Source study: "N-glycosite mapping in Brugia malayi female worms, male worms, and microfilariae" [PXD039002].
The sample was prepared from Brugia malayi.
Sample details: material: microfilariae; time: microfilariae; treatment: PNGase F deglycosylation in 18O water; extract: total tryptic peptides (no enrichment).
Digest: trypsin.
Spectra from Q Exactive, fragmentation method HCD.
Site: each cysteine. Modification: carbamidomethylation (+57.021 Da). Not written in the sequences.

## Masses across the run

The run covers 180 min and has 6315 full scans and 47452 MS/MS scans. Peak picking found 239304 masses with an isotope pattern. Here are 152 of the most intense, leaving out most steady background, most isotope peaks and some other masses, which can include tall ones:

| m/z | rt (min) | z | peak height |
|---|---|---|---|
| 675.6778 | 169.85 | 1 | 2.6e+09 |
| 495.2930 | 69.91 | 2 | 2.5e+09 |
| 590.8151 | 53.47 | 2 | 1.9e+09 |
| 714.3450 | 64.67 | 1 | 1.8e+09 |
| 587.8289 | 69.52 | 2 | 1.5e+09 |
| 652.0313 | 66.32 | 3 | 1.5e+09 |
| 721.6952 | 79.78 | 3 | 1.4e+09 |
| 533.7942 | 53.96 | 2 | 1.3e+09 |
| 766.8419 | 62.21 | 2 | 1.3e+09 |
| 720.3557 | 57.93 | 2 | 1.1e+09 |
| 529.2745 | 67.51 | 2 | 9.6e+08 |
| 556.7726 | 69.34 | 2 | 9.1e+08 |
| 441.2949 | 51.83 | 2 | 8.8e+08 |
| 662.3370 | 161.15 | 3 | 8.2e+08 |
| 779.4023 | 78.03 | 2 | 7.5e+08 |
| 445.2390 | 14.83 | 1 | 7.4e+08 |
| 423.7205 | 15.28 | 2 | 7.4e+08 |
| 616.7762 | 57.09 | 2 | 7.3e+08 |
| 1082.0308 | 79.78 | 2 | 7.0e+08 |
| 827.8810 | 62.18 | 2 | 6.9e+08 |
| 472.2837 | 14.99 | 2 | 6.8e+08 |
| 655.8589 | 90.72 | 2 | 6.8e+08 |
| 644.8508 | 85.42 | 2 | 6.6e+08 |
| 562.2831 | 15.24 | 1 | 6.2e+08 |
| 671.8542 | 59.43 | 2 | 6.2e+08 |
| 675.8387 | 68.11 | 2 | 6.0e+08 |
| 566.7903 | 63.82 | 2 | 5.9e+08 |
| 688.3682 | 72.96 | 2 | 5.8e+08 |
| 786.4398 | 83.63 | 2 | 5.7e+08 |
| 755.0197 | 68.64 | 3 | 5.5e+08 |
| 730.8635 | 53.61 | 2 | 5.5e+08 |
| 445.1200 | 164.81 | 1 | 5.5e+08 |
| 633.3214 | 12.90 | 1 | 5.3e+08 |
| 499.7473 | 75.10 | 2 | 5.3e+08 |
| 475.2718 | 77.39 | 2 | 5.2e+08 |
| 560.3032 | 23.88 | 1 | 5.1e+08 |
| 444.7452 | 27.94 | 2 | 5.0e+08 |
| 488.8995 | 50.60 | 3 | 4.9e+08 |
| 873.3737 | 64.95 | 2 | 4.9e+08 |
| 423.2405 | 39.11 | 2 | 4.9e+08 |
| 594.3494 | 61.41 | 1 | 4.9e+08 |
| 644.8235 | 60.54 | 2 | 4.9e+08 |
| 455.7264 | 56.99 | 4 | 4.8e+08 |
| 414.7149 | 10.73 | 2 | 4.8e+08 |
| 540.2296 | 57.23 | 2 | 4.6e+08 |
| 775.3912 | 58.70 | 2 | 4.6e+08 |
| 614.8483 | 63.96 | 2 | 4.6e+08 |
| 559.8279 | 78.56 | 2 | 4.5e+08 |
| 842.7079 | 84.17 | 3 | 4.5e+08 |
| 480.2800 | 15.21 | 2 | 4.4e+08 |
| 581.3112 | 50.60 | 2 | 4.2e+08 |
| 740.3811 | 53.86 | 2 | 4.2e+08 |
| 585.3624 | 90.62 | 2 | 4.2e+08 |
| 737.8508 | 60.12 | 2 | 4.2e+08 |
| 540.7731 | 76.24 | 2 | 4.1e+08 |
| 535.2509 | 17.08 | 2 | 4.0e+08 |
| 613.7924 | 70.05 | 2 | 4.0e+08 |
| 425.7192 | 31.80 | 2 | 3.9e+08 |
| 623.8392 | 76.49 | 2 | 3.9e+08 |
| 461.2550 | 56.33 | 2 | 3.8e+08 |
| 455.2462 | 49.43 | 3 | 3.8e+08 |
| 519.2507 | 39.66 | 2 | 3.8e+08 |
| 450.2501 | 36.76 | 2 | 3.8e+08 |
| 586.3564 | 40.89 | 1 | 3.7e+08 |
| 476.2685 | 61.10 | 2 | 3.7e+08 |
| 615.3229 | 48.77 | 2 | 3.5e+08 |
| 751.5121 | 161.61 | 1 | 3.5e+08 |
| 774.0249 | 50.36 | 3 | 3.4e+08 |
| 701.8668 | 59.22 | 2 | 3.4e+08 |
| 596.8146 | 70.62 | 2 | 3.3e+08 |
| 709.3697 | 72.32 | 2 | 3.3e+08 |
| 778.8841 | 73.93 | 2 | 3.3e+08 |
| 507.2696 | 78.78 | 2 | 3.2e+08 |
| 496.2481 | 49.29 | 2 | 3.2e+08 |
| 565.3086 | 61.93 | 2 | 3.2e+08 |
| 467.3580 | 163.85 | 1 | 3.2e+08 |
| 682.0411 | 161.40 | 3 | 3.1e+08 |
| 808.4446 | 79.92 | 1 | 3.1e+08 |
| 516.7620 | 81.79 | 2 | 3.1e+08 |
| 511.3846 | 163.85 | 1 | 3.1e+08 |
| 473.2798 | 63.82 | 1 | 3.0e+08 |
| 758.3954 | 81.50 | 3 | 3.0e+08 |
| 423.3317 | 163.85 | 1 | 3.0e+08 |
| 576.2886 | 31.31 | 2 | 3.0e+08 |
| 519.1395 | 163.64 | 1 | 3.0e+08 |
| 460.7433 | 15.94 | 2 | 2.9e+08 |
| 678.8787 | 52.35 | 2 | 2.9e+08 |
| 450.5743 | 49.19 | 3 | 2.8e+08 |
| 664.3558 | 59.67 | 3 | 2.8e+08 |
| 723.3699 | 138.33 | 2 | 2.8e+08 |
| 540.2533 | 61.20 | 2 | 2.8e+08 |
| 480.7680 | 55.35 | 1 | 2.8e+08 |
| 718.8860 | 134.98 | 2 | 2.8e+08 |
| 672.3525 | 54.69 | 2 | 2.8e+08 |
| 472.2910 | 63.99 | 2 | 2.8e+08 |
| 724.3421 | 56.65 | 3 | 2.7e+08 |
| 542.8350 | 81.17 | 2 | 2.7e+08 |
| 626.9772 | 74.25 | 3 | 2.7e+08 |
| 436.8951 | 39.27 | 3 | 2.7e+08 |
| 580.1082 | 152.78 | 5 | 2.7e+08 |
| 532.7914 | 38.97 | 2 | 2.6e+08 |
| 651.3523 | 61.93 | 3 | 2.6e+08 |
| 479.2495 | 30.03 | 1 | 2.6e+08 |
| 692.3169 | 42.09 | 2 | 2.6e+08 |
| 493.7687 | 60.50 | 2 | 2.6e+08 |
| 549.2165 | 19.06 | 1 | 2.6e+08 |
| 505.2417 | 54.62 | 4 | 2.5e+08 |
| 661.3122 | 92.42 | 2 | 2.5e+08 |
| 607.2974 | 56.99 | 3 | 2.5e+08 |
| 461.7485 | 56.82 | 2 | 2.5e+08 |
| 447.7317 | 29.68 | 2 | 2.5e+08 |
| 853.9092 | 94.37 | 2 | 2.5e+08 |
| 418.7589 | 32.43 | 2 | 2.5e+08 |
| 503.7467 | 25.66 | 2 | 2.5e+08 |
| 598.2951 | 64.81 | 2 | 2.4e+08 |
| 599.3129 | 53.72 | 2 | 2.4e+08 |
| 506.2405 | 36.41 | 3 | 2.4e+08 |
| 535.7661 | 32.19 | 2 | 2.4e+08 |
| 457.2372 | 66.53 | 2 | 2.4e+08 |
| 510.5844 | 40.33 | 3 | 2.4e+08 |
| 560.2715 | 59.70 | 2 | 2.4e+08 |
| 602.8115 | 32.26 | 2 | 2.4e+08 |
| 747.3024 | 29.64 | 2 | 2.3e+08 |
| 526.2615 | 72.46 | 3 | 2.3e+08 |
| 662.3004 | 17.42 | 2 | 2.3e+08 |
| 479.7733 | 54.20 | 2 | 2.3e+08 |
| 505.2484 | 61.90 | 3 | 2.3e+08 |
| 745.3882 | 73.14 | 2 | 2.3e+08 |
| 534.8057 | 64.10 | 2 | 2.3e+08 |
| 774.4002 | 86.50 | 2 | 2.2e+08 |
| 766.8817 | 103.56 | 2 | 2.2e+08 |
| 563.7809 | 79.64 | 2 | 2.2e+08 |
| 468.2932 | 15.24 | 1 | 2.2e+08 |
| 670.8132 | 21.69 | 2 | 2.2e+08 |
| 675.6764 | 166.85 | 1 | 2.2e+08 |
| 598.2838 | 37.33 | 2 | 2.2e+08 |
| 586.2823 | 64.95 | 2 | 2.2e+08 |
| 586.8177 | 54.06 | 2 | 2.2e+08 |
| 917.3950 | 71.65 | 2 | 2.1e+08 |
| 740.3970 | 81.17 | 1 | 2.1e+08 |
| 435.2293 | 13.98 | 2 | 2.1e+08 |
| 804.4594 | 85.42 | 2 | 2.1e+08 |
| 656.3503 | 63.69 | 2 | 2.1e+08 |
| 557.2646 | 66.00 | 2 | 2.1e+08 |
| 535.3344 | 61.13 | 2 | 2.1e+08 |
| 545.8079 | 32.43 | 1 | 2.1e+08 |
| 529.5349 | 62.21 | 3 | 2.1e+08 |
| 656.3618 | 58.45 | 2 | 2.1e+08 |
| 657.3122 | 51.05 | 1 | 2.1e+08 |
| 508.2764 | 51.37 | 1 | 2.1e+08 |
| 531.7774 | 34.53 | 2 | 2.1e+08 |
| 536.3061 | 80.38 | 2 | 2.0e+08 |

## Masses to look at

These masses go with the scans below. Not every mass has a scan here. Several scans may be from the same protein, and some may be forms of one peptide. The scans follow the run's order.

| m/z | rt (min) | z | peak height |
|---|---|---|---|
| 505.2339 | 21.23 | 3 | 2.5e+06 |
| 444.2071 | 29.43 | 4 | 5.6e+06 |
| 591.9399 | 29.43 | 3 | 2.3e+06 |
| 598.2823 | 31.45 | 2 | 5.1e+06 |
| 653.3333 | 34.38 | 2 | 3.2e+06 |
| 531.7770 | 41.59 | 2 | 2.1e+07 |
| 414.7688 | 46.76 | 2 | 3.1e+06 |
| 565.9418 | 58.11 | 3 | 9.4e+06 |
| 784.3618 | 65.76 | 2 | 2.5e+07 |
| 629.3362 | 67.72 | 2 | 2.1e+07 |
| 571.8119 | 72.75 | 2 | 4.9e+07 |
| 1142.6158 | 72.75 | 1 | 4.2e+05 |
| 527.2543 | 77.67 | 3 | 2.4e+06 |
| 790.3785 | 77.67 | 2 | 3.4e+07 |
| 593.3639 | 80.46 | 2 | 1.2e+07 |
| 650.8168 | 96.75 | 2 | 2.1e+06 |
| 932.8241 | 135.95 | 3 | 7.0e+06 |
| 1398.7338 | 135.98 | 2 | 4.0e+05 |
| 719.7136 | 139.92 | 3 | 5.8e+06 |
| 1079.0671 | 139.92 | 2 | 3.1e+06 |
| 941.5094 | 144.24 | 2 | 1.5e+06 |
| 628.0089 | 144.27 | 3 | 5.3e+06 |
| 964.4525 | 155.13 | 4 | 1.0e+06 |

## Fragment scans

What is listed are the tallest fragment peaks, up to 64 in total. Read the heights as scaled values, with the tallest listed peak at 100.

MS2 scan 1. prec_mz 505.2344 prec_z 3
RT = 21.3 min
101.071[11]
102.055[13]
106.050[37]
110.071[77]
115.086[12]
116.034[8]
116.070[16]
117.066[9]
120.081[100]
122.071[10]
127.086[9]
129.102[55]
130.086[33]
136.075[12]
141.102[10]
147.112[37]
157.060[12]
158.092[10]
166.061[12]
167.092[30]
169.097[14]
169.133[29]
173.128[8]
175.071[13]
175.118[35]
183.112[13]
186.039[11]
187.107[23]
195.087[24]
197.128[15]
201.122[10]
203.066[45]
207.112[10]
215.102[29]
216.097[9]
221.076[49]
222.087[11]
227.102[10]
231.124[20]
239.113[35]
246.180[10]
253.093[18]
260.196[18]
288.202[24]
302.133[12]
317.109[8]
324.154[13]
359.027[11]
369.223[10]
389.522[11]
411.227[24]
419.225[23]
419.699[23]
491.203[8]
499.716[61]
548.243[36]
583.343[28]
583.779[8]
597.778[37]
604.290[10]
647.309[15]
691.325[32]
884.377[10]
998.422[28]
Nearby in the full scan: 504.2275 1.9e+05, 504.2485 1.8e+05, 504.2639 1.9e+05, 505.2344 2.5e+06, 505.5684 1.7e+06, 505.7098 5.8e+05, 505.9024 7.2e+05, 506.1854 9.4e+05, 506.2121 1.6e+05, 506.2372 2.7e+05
Best hit: KHDGASSSGGNPVVDS (90%)
From: T-complex protein 1 subunit gamma (bma-cct-3, A0A0K0IYP4)
Labelled peaks: immonium H 110.071, b11++ 499.716, y2+ 221.076, y2-H2O+ 203.066, y1+ 106.050, b13++ 597.778, b12++ 548.243, b11+ 998.422, b14++ 647.309, y3-H2O+ 302.133, b10+ 884.377, int GAS 216.097, b11-NH3++ 491.203

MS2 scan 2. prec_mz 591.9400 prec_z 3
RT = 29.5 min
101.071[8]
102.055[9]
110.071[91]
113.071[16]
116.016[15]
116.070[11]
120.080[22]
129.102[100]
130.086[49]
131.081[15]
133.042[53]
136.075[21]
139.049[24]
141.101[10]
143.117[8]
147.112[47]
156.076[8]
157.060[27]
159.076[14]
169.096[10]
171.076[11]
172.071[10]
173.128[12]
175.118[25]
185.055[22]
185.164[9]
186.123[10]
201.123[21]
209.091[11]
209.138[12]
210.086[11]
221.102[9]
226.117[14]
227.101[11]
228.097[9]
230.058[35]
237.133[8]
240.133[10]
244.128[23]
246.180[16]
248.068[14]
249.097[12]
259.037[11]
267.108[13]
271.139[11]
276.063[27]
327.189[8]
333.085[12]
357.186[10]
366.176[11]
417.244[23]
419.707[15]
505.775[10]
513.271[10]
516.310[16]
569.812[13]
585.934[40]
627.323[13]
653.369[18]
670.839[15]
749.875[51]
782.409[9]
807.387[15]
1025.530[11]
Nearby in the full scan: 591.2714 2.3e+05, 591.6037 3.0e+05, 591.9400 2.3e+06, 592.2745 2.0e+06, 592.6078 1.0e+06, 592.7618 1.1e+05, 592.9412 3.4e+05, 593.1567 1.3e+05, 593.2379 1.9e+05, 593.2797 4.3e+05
Best hit: CDGTSDIDKEHVGNVK (99%)
From: Bm4435 (Bm4435, A0A4E9EYK4)
Labelled peaks: y1-H2O+ 129.102, immonium H 110.071, a1+ 133.042, y14++ 749.875, y1-NH3+ 130.086, y1+ 147.112, precursor-H2O+++ 585.934, b2+ 276.063, y4+ 417.244, int DK 244.128, y6+ 653.369, y2+ 246.180, y5+ 516.310, y15++ 807.387, y12++ 670.839, int GT-CO 131.081, int GT 159.076, a2+ 248.068, y10++ 569.812, int EH 267.108, y11++ 627.323, int HV-CO 209.138, int EH-H2O 249.097, b3+ 333.085, y9+ 1025.530, int EHV 366.176, int VGN 271.139, int GN 172.071, y9++ 513.271, y7+ 782.409, immonium E 102.055, int HV 237.133, y6++ 327.189

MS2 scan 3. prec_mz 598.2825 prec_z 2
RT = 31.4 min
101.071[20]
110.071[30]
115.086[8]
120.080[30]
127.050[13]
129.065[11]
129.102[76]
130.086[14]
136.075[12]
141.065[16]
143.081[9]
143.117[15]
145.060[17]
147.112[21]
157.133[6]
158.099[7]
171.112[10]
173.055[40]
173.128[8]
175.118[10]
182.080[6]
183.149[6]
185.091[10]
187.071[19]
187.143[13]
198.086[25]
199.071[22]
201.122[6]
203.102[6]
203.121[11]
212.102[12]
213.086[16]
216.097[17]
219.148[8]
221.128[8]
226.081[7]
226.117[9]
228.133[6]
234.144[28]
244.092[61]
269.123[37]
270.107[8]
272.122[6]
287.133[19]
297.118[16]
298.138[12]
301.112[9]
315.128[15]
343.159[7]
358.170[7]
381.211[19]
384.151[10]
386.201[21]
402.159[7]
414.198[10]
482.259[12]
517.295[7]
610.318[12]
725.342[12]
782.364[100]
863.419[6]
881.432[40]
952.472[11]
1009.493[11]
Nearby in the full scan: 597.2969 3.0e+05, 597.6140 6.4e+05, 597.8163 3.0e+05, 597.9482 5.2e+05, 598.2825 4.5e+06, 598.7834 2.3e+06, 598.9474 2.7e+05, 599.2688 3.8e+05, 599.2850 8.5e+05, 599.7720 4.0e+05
Best hit: AN[+0.9840]GAVGDQTFSK (98%)
From: Bm4435 (Bm4435, A0A4E9EYK4)
Labelled peaks: y7+ 782.364, y1-H2O+ 129.102, b3+ 244.092, int N[+0.9840]G 173.055, y8+ 881.432, immonium F 120.080, y2+ 234.144, y1+ 147.112, a5+ 386.201, immonium Q 101.071, b2+ 187.071, a4+ 287.133, y3+ 381.211, int N[+0.9840]G-CO 145.060, a3+ 216.097, b4-H2O+ 297.118, b4+ 315.128, int AV-CO 143.117, y1-NH3+ 130.086, y4+ 482.259, y5+ 610.318, y6+ 725.342, int GA 129.065, y9+ 952.472, y10+ 1009.493, int AV 171.112, b5+ 414.198, int GDQ 301.112, int N[+0.9840]GAV 343.159, int GDQT 402.159, b3-H2O+ 226.081, int VGD 272.122, y8-H2O+ 863.419, int GAV 228.133

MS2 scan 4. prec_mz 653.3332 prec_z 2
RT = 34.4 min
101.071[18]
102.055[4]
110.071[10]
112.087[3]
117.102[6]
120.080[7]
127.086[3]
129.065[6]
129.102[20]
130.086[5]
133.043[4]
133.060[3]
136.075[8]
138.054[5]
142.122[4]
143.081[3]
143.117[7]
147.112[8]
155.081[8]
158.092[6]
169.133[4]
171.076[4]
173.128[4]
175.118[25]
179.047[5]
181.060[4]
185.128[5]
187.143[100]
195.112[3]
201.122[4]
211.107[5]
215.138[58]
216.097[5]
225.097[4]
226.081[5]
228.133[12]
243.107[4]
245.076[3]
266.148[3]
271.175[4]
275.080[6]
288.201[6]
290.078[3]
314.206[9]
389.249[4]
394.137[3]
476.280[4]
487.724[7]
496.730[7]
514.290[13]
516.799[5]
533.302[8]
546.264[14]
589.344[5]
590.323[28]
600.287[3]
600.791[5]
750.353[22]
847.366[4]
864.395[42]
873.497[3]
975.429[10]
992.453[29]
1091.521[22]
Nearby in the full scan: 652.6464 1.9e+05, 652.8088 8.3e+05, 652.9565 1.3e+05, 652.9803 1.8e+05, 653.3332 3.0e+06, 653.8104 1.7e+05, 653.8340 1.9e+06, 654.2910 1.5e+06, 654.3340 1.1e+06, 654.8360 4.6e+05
Best hit: TLVQNCGGSTIR (99%)
From: T-complex protein 1 subunit gamma (bma-cct-3, A0A0K0IYP4)
Labelled peaks: a2+ 187.143, b2+ 215.138, y8+ 864.395, y9+ 992.453, y6+ 590.323, y1+ 175.118, y7+ 750.353, y10+ 1091.521, immonium Q 101.071, y10++ 546.264, int VQ 228.133, y9-NH3+ 975.429, b3+ 314.206, y5+ 533.302, y9++ 496.730, y9-H2O++ 487.724, int NC 275.080, y1-NH3+ 158.092, y2+ 288.201, y8-NH3+ 847.366, y3+ 389.249, immonium C(cam) 133.043, y2-NH3+ 271.175, int QN 243.107, y4+ 476.280, immonium R-NH3 112.087

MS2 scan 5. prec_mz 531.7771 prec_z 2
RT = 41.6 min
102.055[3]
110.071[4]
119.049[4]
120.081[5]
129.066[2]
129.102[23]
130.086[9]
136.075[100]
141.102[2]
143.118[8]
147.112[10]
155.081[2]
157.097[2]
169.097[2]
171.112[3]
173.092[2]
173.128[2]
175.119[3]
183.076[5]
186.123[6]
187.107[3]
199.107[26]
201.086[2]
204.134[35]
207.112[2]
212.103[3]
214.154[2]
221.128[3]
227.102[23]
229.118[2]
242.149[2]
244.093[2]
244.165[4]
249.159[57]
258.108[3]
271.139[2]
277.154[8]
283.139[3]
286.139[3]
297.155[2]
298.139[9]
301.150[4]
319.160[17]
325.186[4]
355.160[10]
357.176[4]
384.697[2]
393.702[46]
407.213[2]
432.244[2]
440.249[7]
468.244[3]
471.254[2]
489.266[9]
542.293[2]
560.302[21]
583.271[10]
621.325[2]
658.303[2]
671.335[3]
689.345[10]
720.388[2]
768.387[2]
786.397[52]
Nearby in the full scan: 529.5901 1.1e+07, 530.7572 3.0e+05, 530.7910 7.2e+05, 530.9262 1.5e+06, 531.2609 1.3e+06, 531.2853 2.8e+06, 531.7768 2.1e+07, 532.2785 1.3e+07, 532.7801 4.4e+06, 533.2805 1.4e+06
Best hit: YIPEAGIDGK (99%)
From: Bm4435 (Bm4435, A0A4E9EYK4)
Labelled peaks: immonium Y 136.075, a2+ 249.159, y8+ 786.397, y8++ 393.702, y2+ 204.134, int PE-CO 199.107, int PE 227.102, y1-H2O+ 129.102, y6+ 560.302, y3+ 319.160, y7+ 689.345, int PEAG 355.160, y1+ 147.112, int PEAGID 583.271, int PEA 298.139, y1-NH3+ 130.086, y5+ 489.266, int GI-CO 143.118, b2+ 277.154, y2-H2O+ 186.123, int EA-H2O 183.076, y3-H2O+ 301.150, int AGID 357.176, int EAG 258.108, int GID 286.139, y7-H2O+ 671.335, immonium E 102.055, int GI 171.112, int PEAGI 468.244, y2-NH3+ 187.107, y8-H2O+ 768.387, y4+ 432.244, int AGI 242.149, y6-H2O+ 542.293, int EA-CO 173.092, int ID 229.118, int AG 129.066, y5-H2O+ 471.254, y8-H2O++ 384.697, int EA 201.086

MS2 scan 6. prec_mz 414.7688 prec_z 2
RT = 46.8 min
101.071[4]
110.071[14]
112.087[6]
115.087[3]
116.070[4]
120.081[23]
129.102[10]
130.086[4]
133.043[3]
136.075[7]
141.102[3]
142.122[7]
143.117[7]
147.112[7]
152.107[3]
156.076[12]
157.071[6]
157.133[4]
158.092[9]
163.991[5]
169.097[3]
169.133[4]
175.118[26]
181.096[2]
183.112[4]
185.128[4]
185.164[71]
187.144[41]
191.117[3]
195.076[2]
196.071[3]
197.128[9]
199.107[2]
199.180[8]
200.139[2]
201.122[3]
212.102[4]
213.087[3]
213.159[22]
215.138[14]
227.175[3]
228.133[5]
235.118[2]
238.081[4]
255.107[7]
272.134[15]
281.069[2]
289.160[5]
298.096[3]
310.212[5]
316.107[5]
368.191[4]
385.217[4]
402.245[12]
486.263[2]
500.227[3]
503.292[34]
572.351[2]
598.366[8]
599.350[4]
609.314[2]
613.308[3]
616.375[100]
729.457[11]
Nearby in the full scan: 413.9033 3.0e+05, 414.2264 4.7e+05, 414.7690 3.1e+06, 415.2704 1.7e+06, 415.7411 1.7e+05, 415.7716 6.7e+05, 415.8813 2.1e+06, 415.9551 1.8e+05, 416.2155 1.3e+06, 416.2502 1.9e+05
Best hit: VILTLNR (99%)
From: Bm4435 (Bm4435, A0A4E9EYK4)
Labelled peaks: y5+ 616.375, a2+ 185.164, int LT-CO 187.144, y4+ 503.292, y1+ 175.118, b2+ 213.159, y2-NH3+ 272.134, int LT 215.138, y3+ 402.245, y6+ 729.457, y1-NH3+ 158.092, int LT-H2O 197.128, y5-H2O+ 598.366, int IL-CO 199.180, immonium R-NH3 112.087, y2+ 289.160, int LN 228.133, y3-NH3+ 385.217, y5-NH3+ 599.350, int IL 227.175, int LN-CO 200.139, y4-NH3+ 486.263

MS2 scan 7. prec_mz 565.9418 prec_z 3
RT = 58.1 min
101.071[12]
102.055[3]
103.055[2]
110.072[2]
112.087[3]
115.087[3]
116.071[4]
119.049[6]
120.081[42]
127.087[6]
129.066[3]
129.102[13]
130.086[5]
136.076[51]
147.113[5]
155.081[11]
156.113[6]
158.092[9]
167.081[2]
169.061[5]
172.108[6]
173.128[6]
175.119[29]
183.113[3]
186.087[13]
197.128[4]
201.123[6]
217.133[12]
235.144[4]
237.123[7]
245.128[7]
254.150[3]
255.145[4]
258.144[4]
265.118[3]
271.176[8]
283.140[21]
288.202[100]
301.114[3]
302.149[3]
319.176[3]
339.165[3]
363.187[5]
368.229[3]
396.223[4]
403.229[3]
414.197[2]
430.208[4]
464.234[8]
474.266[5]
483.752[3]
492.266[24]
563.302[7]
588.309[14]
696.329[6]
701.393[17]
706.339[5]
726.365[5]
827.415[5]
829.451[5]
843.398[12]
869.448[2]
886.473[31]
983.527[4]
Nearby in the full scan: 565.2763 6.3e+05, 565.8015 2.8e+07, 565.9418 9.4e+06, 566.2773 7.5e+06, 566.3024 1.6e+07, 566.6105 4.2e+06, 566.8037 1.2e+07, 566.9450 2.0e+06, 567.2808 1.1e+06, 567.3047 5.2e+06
Best hit: KIGDEYYTYVTSEK (99%)
From: T-complex protein 1 subunit gamma (bma-cct-3, A0A0K0IYP4)
Labelled peaks: immonium Y 136.076, y1-H2O+ 129.102, y4+ 464.234, y5+ 563.302, b6+ 706.339, y6+ 726.365, y1+ 147.113, y7+ 827.415, y1-NH3+ 130.086, y3+ 363.187, y2-H2O+ 258.144, b4-H2O+ 396.223, immonium E 102.055
Probable second peptide in the scan: FPGQLNADLR, charge 2, m/z 565.80; its peaks: y1+ 175.119, b2+ 245.128, y2+ 288.202, b3+ 302.149, y3+ 403.229, b4+ 430.208, y4+ 474.266, y5+ 588.309, y6+ 701.393, y7+ 829.451, b8+ 843.398, y8+ 886.473, y9+ 983.527

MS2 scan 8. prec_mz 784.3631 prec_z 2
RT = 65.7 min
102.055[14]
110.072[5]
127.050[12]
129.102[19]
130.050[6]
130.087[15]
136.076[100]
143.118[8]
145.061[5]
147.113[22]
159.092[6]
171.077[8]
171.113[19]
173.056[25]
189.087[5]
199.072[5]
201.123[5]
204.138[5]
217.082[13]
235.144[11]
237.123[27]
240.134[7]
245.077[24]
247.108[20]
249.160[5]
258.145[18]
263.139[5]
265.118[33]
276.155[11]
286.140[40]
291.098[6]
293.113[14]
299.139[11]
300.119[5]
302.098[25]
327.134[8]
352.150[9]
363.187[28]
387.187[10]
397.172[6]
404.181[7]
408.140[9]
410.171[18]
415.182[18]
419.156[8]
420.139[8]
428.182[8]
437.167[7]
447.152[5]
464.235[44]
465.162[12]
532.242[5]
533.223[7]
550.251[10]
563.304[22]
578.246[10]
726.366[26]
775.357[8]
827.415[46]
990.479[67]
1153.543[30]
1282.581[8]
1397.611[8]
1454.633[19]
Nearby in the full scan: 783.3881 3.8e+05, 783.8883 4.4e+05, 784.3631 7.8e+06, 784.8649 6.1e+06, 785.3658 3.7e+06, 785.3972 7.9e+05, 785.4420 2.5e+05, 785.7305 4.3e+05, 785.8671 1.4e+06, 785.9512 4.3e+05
Relative to scan 7, the neutral mass is about 128.09 Da lighter. The peaks in common include scan 7's y1+, y3+, y4+, y5+, y6+ and y7+. Shifted by that mass: that scan's b6+ to 578.246 (b5+ here).
Best hit: IGDEYYTYVTSEK (99%)
From: T-complex protein 1 subunit gamma (bma-cct-3, A0A0K0IYP4)
Labelled peaks: immonium Y 136.076, y8+ 990.479, y7+ 827.415, y4+ 464.235, b3+ 286.140, int YT 265.118, y9+ 1153.543, y3+ 363.187, int YT-CO 237.123, y6+ 726.366, int GD 173.056, int GDE 302.098, int DE 245.077, y5+ 563.304, y1+ 147.113, int YT-H2O 247.108, b2+ 171.113, y1-H2O+ 129.102, y12+ 1454.633, a3+ 258.145, int YYT-H2O 410.171, b4+ 415.182, y1-NH3+ 130.087, int EY 293.113, immonium E 102.055, int SE 217.082, int GDEY 465.162, int YV-CO 235.144, int YY-CO 299.139, y2+ 276.155, b5+ 578.246, a5+ 550.251, a4+ 387.187, int DEY 408.140, int TS-H2O 171.077, precursor-H2O++ 775.357, a2+ 143.118, y10+ 1282.581, int YY 327.134, y11+ 1397.611, int YYT 428.182, b4-H2O+ 397.172, int VT 201.123, int TS 189.087, int GD-CO 145.061, int SE-H2O 199.072, int YV 263.139

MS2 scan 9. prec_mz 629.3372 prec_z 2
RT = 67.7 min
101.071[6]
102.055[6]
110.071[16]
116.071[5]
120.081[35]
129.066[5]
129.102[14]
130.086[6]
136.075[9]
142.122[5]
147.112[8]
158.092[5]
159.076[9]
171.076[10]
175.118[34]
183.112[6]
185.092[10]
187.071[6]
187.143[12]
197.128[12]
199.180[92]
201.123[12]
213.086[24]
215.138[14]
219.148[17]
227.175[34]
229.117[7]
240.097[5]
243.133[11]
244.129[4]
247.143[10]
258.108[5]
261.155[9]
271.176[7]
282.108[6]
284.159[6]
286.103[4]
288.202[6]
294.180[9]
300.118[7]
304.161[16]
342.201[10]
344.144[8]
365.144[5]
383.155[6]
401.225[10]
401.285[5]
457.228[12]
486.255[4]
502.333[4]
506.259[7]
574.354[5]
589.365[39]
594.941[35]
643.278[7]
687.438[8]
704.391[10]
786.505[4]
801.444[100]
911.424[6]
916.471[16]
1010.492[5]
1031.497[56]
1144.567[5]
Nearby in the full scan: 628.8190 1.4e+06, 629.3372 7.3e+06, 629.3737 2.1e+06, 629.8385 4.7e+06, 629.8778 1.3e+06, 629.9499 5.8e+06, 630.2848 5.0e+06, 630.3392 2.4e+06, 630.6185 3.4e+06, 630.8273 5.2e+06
Best hit: LLDDPDSTLIR (99%)
From: Bm4435 (Bm4435, A0A4E9EYK4)
Labelled peaks: y7+ 801.444, a2+ 199.180, y9+ 1031.497, y5+ 589.365, b2+ 227.175, y1+ 175.118, int DP 213.086, y8+ 916.471, int TL 215.138, b4+ 457.228, int TL-CO 187.143, int LD-CO 201.123, int TL-H2O 197.128, b3+ 342.201, int DP-CO 185.092, y6+ 704.391, y7++ 401.225, int LDD 344.144, int PDS 300.118, y2-NH3+ 271.176, int LD 229.117, int PDS-H2O 282.108, y2+ 288.202, y1-NH3+ 158.092, y3+ 401.285, y4+ 502.333

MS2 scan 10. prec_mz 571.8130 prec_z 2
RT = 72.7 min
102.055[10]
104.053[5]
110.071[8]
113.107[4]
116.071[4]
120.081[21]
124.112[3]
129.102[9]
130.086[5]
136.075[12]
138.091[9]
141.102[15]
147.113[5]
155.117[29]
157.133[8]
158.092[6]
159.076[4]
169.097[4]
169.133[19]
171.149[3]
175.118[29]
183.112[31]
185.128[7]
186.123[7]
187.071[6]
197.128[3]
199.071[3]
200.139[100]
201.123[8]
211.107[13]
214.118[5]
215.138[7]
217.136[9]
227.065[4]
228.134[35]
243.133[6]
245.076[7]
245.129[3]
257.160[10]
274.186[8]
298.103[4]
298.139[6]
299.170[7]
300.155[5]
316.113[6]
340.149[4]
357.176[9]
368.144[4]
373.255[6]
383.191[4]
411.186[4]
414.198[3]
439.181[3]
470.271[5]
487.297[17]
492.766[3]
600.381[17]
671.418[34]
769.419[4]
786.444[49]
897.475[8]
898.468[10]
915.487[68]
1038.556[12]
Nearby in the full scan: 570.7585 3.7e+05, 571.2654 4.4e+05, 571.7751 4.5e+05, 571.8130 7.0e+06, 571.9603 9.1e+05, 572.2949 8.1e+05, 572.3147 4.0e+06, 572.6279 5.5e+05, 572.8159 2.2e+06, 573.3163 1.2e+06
Best hit: NLEDALNVVR (99%)
From: T-complex protein 1 subunit gamma (bma-cct-3, A0A0K0IYP4)
Labelled peaks: a2+ 200.139, y8+ 915.487, y7+ 786.444, b2+ 228.134, y6+ 671.418, y1+ 175.118, y4+ 487.297, y5+ 600.381, b2-NH3+ 211.107, y8-NH3+ 898.468, y2-NH3+ 257.160, immonium E 102.055, b3+ 357.176, y2+ 274.186, int AL-CO 157.133, y8-H2O+ 897.475, int NV-CO 186.123, int ALN 299.170, int ED 245.076, int LE-CO 215.138, int AL 185.128, int DA 187.071, y3+ 373.255, y1-NH3+ 158.092, int LE 243.133, int EDA 316.113, int NV 214.118, int DAL 300.155, y4-NH3+ 470.271, y7-NH3+ 769.419, int ED-H2O 227.065, b3-NH3+ 340.149, int EDA-H2O 298.103, int DA-CO 159.076, int DALN 414.198

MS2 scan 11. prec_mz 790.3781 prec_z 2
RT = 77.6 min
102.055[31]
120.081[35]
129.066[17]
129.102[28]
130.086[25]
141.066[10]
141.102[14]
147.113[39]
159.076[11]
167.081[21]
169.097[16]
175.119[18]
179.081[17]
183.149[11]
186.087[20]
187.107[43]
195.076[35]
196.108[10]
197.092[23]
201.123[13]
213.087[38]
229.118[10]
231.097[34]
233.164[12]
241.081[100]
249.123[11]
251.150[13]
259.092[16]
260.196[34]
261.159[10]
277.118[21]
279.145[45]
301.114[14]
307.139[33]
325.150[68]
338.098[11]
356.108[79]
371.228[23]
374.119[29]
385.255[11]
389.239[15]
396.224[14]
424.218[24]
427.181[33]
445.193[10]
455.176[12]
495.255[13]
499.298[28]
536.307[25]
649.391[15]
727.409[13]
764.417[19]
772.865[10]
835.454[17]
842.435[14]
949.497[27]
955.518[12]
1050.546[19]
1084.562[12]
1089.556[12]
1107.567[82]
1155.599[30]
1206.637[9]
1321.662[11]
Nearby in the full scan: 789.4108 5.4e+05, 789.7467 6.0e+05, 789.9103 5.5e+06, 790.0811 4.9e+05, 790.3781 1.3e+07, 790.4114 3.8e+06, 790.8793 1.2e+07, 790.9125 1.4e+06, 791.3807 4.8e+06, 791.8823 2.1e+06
Best hit: EEDVGTNADLFEIK (99%)
From: T-complex protein 1 subunit gamma (bma-cct-3, A0A0K0IYP4)
Labelled peaks: b2-H2O+ 241.081, y10+ 1107.567, b3-H2O+ 356.108, y1+ 147.113, immonium F 120.081, a2+ 231.097, y2+ 260.196, a1+ 102.055, b3+ 374.119, y1-H2O+ 129.102, y8+ 949.497, y4+ 536.307, y1-NH3+ 130.086, y3-H2O+ 371.228, int FE 277.118, int NA 186.087, y9+ 1050.546, y6+ 764.417, y7+ 835.454, b2+ 259.092, y5+ 649.391, y3+ 389.239, int NAD 301.114, int DL-CO 201.123, y10-H2O+ 1089.556, int LF-CO 233.164, b4-H2O+ 455.176, y12+ 1321.662, int FE-CO 249.123, int GT 159.076, int GT-H2O 141.066, int DL 229.118, int LF 261.159, y11+ 1206.637

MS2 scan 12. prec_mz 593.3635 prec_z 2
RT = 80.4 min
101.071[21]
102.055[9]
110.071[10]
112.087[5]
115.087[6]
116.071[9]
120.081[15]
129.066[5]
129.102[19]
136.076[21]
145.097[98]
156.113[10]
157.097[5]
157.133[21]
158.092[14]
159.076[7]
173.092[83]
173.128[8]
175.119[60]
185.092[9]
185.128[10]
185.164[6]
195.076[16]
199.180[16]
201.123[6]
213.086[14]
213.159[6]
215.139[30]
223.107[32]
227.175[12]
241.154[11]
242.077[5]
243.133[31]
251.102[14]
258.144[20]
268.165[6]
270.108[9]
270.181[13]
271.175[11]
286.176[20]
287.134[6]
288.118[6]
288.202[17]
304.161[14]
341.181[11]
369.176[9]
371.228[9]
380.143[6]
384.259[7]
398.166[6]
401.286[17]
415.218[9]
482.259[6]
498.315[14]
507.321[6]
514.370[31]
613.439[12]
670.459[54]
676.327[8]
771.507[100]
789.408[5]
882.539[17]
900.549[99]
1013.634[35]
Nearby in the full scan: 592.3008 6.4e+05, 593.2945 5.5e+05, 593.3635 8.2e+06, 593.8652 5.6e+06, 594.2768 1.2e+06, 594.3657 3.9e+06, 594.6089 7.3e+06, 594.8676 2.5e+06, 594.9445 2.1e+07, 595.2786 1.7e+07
Best hit: TAIETGVLLLR (99%)
From: T-complex protein 1 subunit gamma (bma-cct-3, A0A0K0IYP4)
Labelled peaks: y7+ 771.507, y8+ 900.549, a2+ 145.097, b2+ 173.092, y1+ 175.119, y6+ 670.459, y9+ 1013.634, int IE 243.133, y4+ 514.370, int IE-CO 215.139, int AI-CO 157.133, b3+ 286.176, int TGV 258.144, int GV-CO 129.102, y8-H2O+ 882.539, y3+ 401.286, y2+ 288.202, int LL-CO 199.180, y9-H2O++ 498.315, y1-NH3+ 158.092, int GVL 270.181, int LL 227.175, y5+ 613.439, y2-NH3+ 271.175, int AI 185.128, immonium E 102.055, int ETG-H2O 270.108, int TGVL 371.228, b4+ 415.218, y3-NH3+ 384.259, int TG 159.076, int VL-CO 185.164, y9++ 507.321, int VL 213.159, b3-H2O+ 268.165, int ETG 288.118, immonium R-NH3 112.087, int GV 157.097

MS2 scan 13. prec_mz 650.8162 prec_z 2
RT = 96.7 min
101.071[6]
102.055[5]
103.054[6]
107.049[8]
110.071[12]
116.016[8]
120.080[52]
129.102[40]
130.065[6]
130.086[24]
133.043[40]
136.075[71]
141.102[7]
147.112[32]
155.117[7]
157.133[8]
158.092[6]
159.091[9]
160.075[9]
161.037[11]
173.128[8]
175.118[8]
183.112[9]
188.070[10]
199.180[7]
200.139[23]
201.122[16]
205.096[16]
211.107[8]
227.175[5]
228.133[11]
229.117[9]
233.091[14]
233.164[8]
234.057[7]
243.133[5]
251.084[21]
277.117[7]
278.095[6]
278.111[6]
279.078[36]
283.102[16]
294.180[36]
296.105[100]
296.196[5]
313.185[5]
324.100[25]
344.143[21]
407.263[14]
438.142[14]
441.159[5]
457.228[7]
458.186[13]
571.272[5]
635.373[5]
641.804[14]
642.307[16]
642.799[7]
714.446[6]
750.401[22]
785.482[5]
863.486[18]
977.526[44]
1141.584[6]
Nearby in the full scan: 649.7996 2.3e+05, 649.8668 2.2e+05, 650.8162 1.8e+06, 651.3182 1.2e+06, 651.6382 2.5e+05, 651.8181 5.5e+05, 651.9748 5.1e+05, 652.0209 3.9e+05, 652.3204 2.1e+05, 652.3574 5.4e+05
Best hit: CYNLDDILFK (99%)
From: BMA-CTBP-1, isoform c (bma-ctbp-1, A0A0J9Y203)
Labelled peaks: a2+ 296.105, immonium Y 136.075, immonium F 120.080, y8+ 977.526, y1-H2O+ 129.102, a1+ 133.043, y2+ 294.180, y1+ 147.112, b2+ 324.100, y1-NH3+ 130.086, int NL-CO 200.139, y6+ 750.401, int LDD 344.143, y7+ 863.486, precursor-H2O++ iso1 642.307, int LD-CO 201.122, precursor-H2O++ 641.804, b3+ 438.142, y3+ 407.263, int NLDD 458.186, int NL 228.133, int LD 229.117, int LDDI 457.228, int IL-CO 199.180, int YN 278.111, int IL 227.175, y5+ 635.373

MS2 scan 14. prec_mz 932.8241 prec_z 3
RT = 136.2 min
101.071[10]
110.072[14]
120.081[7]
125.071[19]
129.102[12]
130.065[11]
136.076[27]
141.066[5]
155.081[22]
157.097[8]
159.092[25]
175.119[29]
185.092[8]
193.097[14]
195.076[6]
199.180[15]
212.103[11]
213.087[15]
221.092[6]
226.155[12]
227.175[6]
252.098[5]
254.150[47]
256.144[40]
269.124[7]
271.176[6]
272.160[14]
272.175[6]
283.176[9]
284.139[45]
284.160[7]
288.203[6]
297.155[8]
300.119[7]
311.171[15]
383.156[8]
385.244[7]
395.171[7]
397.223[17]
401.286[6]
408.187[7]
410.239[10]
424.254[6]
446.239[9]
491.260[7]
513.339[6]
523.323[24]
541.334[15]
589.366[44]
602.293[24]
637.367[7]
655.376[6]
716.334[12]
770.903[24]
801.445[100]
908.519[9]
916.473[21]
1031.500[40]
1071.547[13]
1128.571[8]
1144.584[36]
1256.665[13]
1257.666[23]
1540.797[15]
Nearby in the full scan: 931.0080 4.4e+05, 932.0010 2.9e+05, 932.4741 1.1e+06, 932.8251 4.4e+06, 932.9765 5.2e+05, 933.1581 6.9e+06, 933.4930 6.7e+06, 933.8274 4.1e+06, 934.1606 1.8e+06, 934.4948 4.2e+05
Against scan 9, the neutral mass is about 1538.79 Da heavier. Shared peaks include scan 9's y1+, y2+, y3+, y5+, y7+, y8+ and y9+.
Best hit: GTIIGVNPGVGYQPWLLDDPDSTLIR (99%)
From: Bm4435 (Bm4435, A0A4E9EYK4)
Labelled peaks: y7+ 801.445, b3-H2O+ 254.150, int PW 284.139, y5+ 589.366, y9+ 1031.500, int PW-CO 256.144, y10+ 1144.584, y1+ 175.119, immonium Y 136.076, immonium W 159.092, int PGVGYQ 602.293, y13++ 770.903, b6-H2O+ 523.323, y11+ 1257.666, int PG 155.081, y8+ 916.473, int PWL 397.223, b6+ 541.334, int VNP 311.171, int DP 213.087, y13+ 1540.797, int II-CO 199.180, b3+ 272.160, int GY-CO 193.097, y19++ 1071.547, b13+ 1256.665, int GV-CO 129.102, int NP 212.103, immonium Q 101.071, b10+ 908.519, y20++ 1128.571, int DP-CO 185.092, int GV 157.097, b7-H2O+ 637.367, int PDS 300.119, int NPG 269.124, b4+ 385.244, y2-NH3+ 271.176, y2+ 288.203, int II 227.175, a6+ 513.339, y3+ 401.286, int GY 221.092, b5-H2O+ 424.254, b7+ 655.376, b2-H2O+ 141.066

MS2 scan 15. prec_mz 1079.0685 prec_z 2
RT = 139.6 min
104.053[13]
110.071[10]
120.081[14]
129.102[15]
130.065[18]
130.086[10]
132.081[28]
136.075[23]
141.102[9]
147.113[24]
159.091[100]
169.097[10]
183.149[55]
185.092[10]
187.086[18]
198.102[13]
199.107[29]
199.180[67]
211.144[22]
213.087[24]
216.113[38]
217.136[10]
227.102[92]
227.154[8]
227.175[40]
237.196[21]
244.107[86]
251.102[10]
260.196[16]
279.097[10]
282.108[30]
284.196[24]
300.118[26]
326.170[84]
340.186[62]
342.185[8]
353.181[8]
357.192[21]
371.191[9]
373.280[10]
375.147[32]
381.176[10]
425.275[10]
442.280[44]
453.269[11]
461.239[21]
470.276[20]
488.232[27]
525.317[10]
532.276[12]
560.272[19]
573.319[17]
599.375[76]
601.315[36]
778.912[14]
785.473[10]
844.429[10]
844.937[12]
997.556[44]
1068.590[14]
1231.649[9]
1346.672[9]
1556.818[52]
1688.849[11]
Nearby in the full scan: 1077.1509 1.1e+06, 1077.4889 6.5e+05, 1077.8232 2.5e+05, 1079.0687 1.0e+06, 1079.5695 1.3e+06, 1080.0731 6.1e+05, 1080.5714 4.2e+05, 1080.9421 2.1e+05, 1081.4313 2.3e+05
Best hit: LIGWMPIDYAPDSVPEIIK (99%)
From: Bm4435 (Bm4435, A0A4E9EYK4)
Labelled peaks: immonium W 159.091, int PID 326.170, y5+ 599.375, a2+ 199.180, int PEI 340.186, y14+ 1556.818, y9+ 997.556, a4+ 442.280, b2+ 227.175, b5+ 601.315, int GWM 375.147, int PDS-H2O 282.108, int IGWM 488.232, int PDS 300.118, y1+ 147.113, b3+ 284.196, immonium Y 136.075, int IGW 357.192, b4+ 470.276, int PIDYA 560.272, a5+ 573.319, y2+ 260.196, y1-H2O+ 129.102, y10+ 1068.590, y14++ 778.912, immonium M 104.053, y15++ iso1 844.937, int PEII 453.269, y1-NH3+ 130.086, y15++ 844.429, y3+ 373.280, y7+ 785.473, y12+ 1346.672, y11+ 1231.649, int MPI 342.185

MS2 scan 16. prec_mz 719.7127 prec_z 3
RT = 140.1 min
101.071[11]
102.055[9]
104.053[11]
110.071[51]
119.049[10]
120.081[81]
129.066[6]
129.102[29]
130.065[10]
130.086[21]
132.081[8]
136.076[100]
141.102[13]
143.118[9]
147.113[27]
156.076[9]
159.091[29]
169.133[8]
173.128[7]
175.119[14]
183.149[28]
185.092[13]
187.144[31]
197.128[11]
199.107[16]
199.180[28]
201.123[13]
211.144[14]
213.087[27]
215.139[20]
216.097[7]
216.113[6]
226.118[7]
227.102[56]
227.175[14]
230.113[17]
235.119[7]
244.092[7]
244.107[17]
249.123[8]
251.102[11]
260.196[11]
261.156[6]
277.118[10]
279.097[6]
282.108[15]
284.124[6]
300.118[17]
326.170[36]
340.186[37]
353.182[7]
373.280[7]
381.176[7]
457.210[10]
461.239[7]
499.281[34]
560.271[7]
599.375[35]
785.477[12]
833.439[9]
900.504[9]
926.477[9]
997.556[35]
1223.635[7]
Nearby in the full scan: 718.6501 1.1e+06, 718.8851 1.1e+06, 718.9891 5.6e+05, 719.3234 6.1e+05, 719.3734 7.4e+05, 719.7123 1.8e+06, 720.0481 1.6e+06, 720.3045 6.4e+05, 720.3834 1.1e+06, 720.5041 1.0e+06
Same neutral mass as scan 15, at another charge. The peaks in common include that scan's b2+, y1+, y2+, y3+, y5+, y7+ and y9+.
Best hit: LIGWMPIDYAPDSVPEIIK (99%)
From: Bm4435 (Bm4435, A0A4E9EYK4)
Labelled peaks: immonium Y 136.076, int PEI 340.186, int PID 326.170, y9+ 997.556, y5+ 599.375, y9++ 499.281, y3++ 187.144, y1-H2O+ 129.102, immonium W 159.091, a2+ 199.180, y1+ 147.113, y1-NH3+ 130.086, int PDS 300.118, int PDS-H2O 282.108, b2+ 227.175, y7+ 785.477, y2+ 260.196, immonium M 104.053, int MPID 457.210, b8+ 926.477, y8+ 900.504, immonium E 102.055, int PIDYA 560.271, y3+ 373.280, int APD 284.124

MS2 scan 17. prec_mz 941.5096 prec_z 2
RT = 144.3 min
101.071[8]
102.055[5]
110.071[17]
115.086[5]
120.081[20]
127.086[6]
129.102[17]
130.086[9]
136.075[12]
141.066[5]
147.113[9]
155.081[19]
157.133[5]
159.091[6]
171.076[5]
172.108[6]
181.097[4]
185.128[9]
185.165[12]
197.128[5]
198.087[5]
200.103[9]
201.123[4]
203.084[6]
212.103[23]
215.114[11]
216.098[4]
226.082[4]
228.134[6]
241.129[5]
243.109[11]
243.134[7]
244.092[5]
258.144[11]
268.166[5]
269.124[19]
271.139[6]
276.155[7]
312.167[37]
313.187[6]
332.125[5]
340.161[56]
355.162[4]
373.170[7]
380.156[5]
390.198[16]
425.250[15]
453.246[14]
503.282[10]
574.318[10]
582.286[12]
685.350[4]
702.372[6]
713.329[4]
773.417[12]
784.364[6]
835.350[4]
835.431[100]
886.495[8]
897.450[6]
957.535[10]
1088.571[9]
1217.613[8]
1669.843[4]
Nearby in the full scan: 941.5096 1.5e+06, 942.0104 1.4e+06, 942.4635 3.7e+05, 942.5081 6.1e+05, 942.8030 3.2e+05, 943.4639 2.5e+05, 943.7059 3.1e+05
Best hit: LVPGGGAIEMALAQALNEK (99%)
From: T-complex protein 1 subunit gamma (bma-cct-3, A0A0K0IYP4)
Labelled peaks: y17++ 835.431, int PGGGA 340.161, int PGG 212.103, int PGGG 269.124, y1-H2O+ 129.102, y3+ 390.198, int PGGGAI 453.246, a2+ 185.165, y7+ 773.417, y2-H2O+ 258.144, int GGGA 243.109, y4+ 503.282, y9+ 957.535, y5+ 574.318, y10+ 1088.571, y1+ 147.113, y1-NH3+ 130.086, y8+ 886.495, y11+ 1217.613, immonium Q 101.071, y2+ 276.155, y3-NH3+ 373.170, y6+ 702.372, int LAQ 313.187, int AQA 271.139, immonium E 102.055, int EMA 332.125, y17+ 1669.843, y6-NH3+ 685.350

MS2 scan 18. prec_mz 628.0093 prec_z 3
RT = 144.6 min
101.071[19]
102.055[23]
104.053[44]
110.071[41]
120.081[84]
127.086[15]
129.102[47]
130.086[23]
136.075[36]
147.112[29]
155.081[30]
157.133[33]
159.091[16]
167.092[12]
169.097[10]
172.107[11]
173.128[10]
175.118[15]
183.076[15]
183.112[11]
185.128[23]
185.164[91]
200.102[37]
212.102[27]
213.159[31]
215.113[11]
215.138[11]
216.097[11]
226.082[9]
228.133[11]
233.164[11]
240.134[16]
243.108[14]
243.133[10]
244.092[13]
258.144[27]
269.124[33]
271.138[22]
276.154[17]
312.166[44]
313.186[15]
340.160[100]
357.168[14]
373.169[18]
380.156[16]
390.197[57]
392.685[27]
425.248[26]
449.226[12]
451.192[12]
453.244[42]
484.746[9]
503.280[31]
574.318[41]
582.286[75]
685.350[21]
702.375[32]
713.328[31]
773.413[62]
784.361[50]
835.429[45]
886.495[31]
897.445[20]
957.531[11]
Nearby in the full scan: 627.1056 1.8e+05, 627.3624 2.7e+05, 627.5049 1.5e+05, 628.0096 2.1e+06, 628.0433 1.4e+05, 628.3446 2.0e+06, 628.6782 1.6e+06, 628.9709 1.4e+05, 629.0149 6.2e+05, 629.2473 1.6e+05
Same neutral mass as scan 17, at another charge and at about the same time. The peaks in common include scan 17's y3+, y4+, y5+, y6+, y7+, y8+, y9+ and y17++.
Best hit: LVPGGGAIEMALAQALNEK (99%)
From: T-complex protein 1 subunit gamma (bma-cct-3, A0A0K0IYP4)
Labelled peaks: int PGGGA 340.160, a2+ 185.164, y7+ 773.413, y3+ 390.197, y1-H2O+ 129.102, y17++ 835.429, immonium M 104.053, int PGGGAI 453.244, y5+ 574.318, int PGGG 269.124, y6+ 702.375, b2+ 213.159, y8+ 886.495, y4+ 503.280, y1+ 147.112, y2-H2O+ 258.144, int PGG 212.102, y1-NH3+ 130.086, immonium E 102.055, int AQA 271.138, y6-NH3+ 685.350, immonium Q 101.071, y3-NH3+ 373.169, y2+ 276.154, int LAQ 313.186, int GGGA 243.108, y9+ 957.531

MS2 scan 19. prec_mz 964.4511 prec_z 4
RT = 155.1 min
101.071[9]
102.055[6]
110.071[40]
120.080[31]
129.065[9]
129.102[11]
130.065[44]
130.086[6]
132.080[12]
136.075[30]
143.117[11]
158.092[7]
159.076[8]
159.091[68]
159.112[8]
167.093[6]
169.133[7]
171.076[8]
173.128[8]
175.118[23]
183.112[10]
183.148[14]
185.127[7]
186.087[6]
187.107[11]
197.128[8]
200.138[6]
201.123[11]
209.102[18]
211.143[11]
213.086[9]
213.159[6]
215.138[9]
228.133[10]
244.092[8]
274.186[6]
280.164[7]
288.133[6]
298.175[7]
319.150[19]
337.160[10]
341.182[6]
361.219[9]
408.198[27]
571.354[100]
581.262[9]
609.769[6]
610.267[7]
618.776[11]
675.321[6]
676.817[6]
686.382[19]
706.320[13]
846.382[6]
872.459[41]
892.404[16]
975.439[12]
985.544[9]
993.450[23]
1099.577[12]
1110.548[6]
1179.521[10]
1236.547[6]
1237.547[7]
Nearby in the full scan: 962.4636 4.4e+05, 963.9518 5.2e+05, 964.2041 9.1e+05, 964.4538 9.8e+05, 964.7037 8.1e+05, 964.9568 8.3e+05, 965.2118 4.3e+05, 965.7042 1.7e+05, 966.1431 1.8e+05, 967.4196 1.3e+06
Best hit: HAQAPSNWTWGIDGCTGQLADMNELNIWDPLSVR at M+2 (60%); HAQAPSNWTWGIDGCTGQLADMN[+0.9840]ELNIWDPLSVR at M+1 (30%); HAQAPSNWTWGIDGCTGQ[+0.9840]LADMNELNIWDPLSVR at M+1 (5%)
Either deamidation, or the instrument picked a heavier isotope.
From: T-complex protein 1 subunit gamma (bma-cct-3, A0A0K0IYP4)
Labelled peaks (top candidate): y5+ 571.354, immonium W 159.091, y7+ 872.459, immonium H 110.071, b4+ 408.198, y1+ 175.118, b9+ 993.450, y6+ 686.382, b3-H2O+ 319.150, b2+ 209.102, b8+ 892.404, int PL-CO 183.148, b7+ 706.320, b9-H2O+ 975.439, y9+ 1099.577, b11++ 618.776, int LS 201.123, int SV 187.107, int PL 211.143, b10+ 1179.521, int LN 228.133, b3+ 337.160, int LS-H2O 183.112, immonium Q 101.071, y8+ 985.544, b10-H2O++ 581.262, int DP 213.086, y3+ 361.219, int SV-CO 159.112, int TG 159.076, int NE 244.092, int LS-CO 173.128, int PLS-H2O 280.164, int PLS 298.175, b11+ iso1 1237.547, int LA 185.127, b11-NH3++ 610.267, y1-NH3+ 158.092, b11+ 1236.547, b12++ 675.321, b11-H2O++ 609.769, int LN-CO 200.138, b6-NH3++ 288.133, int GQ 186.087, y2+ 274.186, immonium E 102.055

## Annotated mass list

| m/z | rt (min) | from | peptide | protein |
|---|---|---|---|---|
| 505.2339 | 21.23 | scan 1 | KHDGASSSGGNPVVDS | bma-cct-3 |
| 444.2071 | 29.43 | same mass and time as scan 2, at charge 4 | CDGTSDIDKEHVGNVK | Bm4435 (A0A4E9EYK4) |
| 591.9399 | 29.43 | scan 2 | CDGTSDIDKEHVGNVK | Bm4435 (A0A4E9EYK4) |
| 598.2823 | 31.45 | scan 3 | AN[+0.9840]GAVGDQTFSK | Bm4435 (A0A4E9EYK4) |
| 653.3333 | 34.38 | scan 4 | TLVQNCGGSTIR | bma-cct-3 |
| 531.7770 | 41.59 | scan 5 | YIPEAGIDGK | Bm4435 (A0A4E9EYK4) |
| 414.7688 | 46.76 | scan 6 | VILTLNR | Bm4435 (A0A4E9EYK4) |
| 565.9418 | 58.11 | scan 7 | KIGDEYYTYVTSEK | bma-cct-3 |
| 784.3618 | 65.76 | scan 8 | IGDEYYTYVTSEK | bma-cct-3 |
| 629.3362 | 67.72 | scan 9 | LLDDPDSTLIR | Bm4435 (A0A4E9EYK4) |
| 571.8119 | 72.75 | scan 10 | NLEDALNVVR | bma-cct-3 |
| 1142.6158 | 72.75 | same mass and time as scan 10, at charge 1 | NLEDALNVVR | bma-cct-3 |
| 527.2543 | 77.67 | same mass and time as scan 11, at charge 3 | EEDVGTNADLFEIK | bma-cct-3 |
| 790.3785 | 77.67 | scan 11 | EEDVGTNADLFEIK | bma-cct-3 |
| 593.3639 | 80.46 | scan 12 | TAIETGVLLLR | bma-cct-3 |
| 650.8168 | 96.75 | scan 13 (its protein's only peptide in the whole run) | CYNLDDILFK | bma-ctbp-1 (rests on one peptide) |
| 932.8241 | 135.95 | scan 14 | GTIIGVNPGVGYQPWLLDDPDSTLIR | Bm4435 (A0A4E9EYK4) |
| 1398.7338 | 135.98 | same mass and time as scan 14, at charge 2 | GTIIGVNPGVGYQPWLLDDPDSTLIR | Bm4435 (A0A4E9EYK4) |
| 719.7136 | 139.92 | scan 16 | LIGWMPIDYAPDSVPEIIK | Bm4435 (A0A4E9EYK4) |
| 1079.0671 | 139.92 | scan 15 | LIGWMPIDYAPDSVPEIIK | Bm4435 (A0A4E9EYK4) |
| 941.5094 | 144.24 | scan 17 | LVPGGGAIEMALAQALNEK | bma-cct-3 |
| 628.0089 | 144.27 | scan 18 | LVPGGGAIEMALAQALNEK | bma-cct-3 |
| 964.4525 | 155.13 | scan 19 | HAQAPSNWTWGIDGCTGQLADMNELNIWDPLSVR at M+2 (uncertain) | bma-cct-3 |

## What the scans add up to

- Scans 1, 4, 7, 8, 10, 11, 12, 17, 18 and 19: 9 peptides of T-complex protein 1 subunit gamma (bma-cct-3, A0A0K0IYP4). These scans cover residues 344-371, 393-402, 410-428, 453-464, 473-506, 512-522 and 532-547 of its 547 residues.
- Scans 2, 3, 5, 6, 9, 14, 15 and 16: 7 peptides of Bm4435 (Bm4435, A0A4E9EYK4). These scans cover residues 20-31, 89-114, 202-227 and 239-264 of its 333 residues.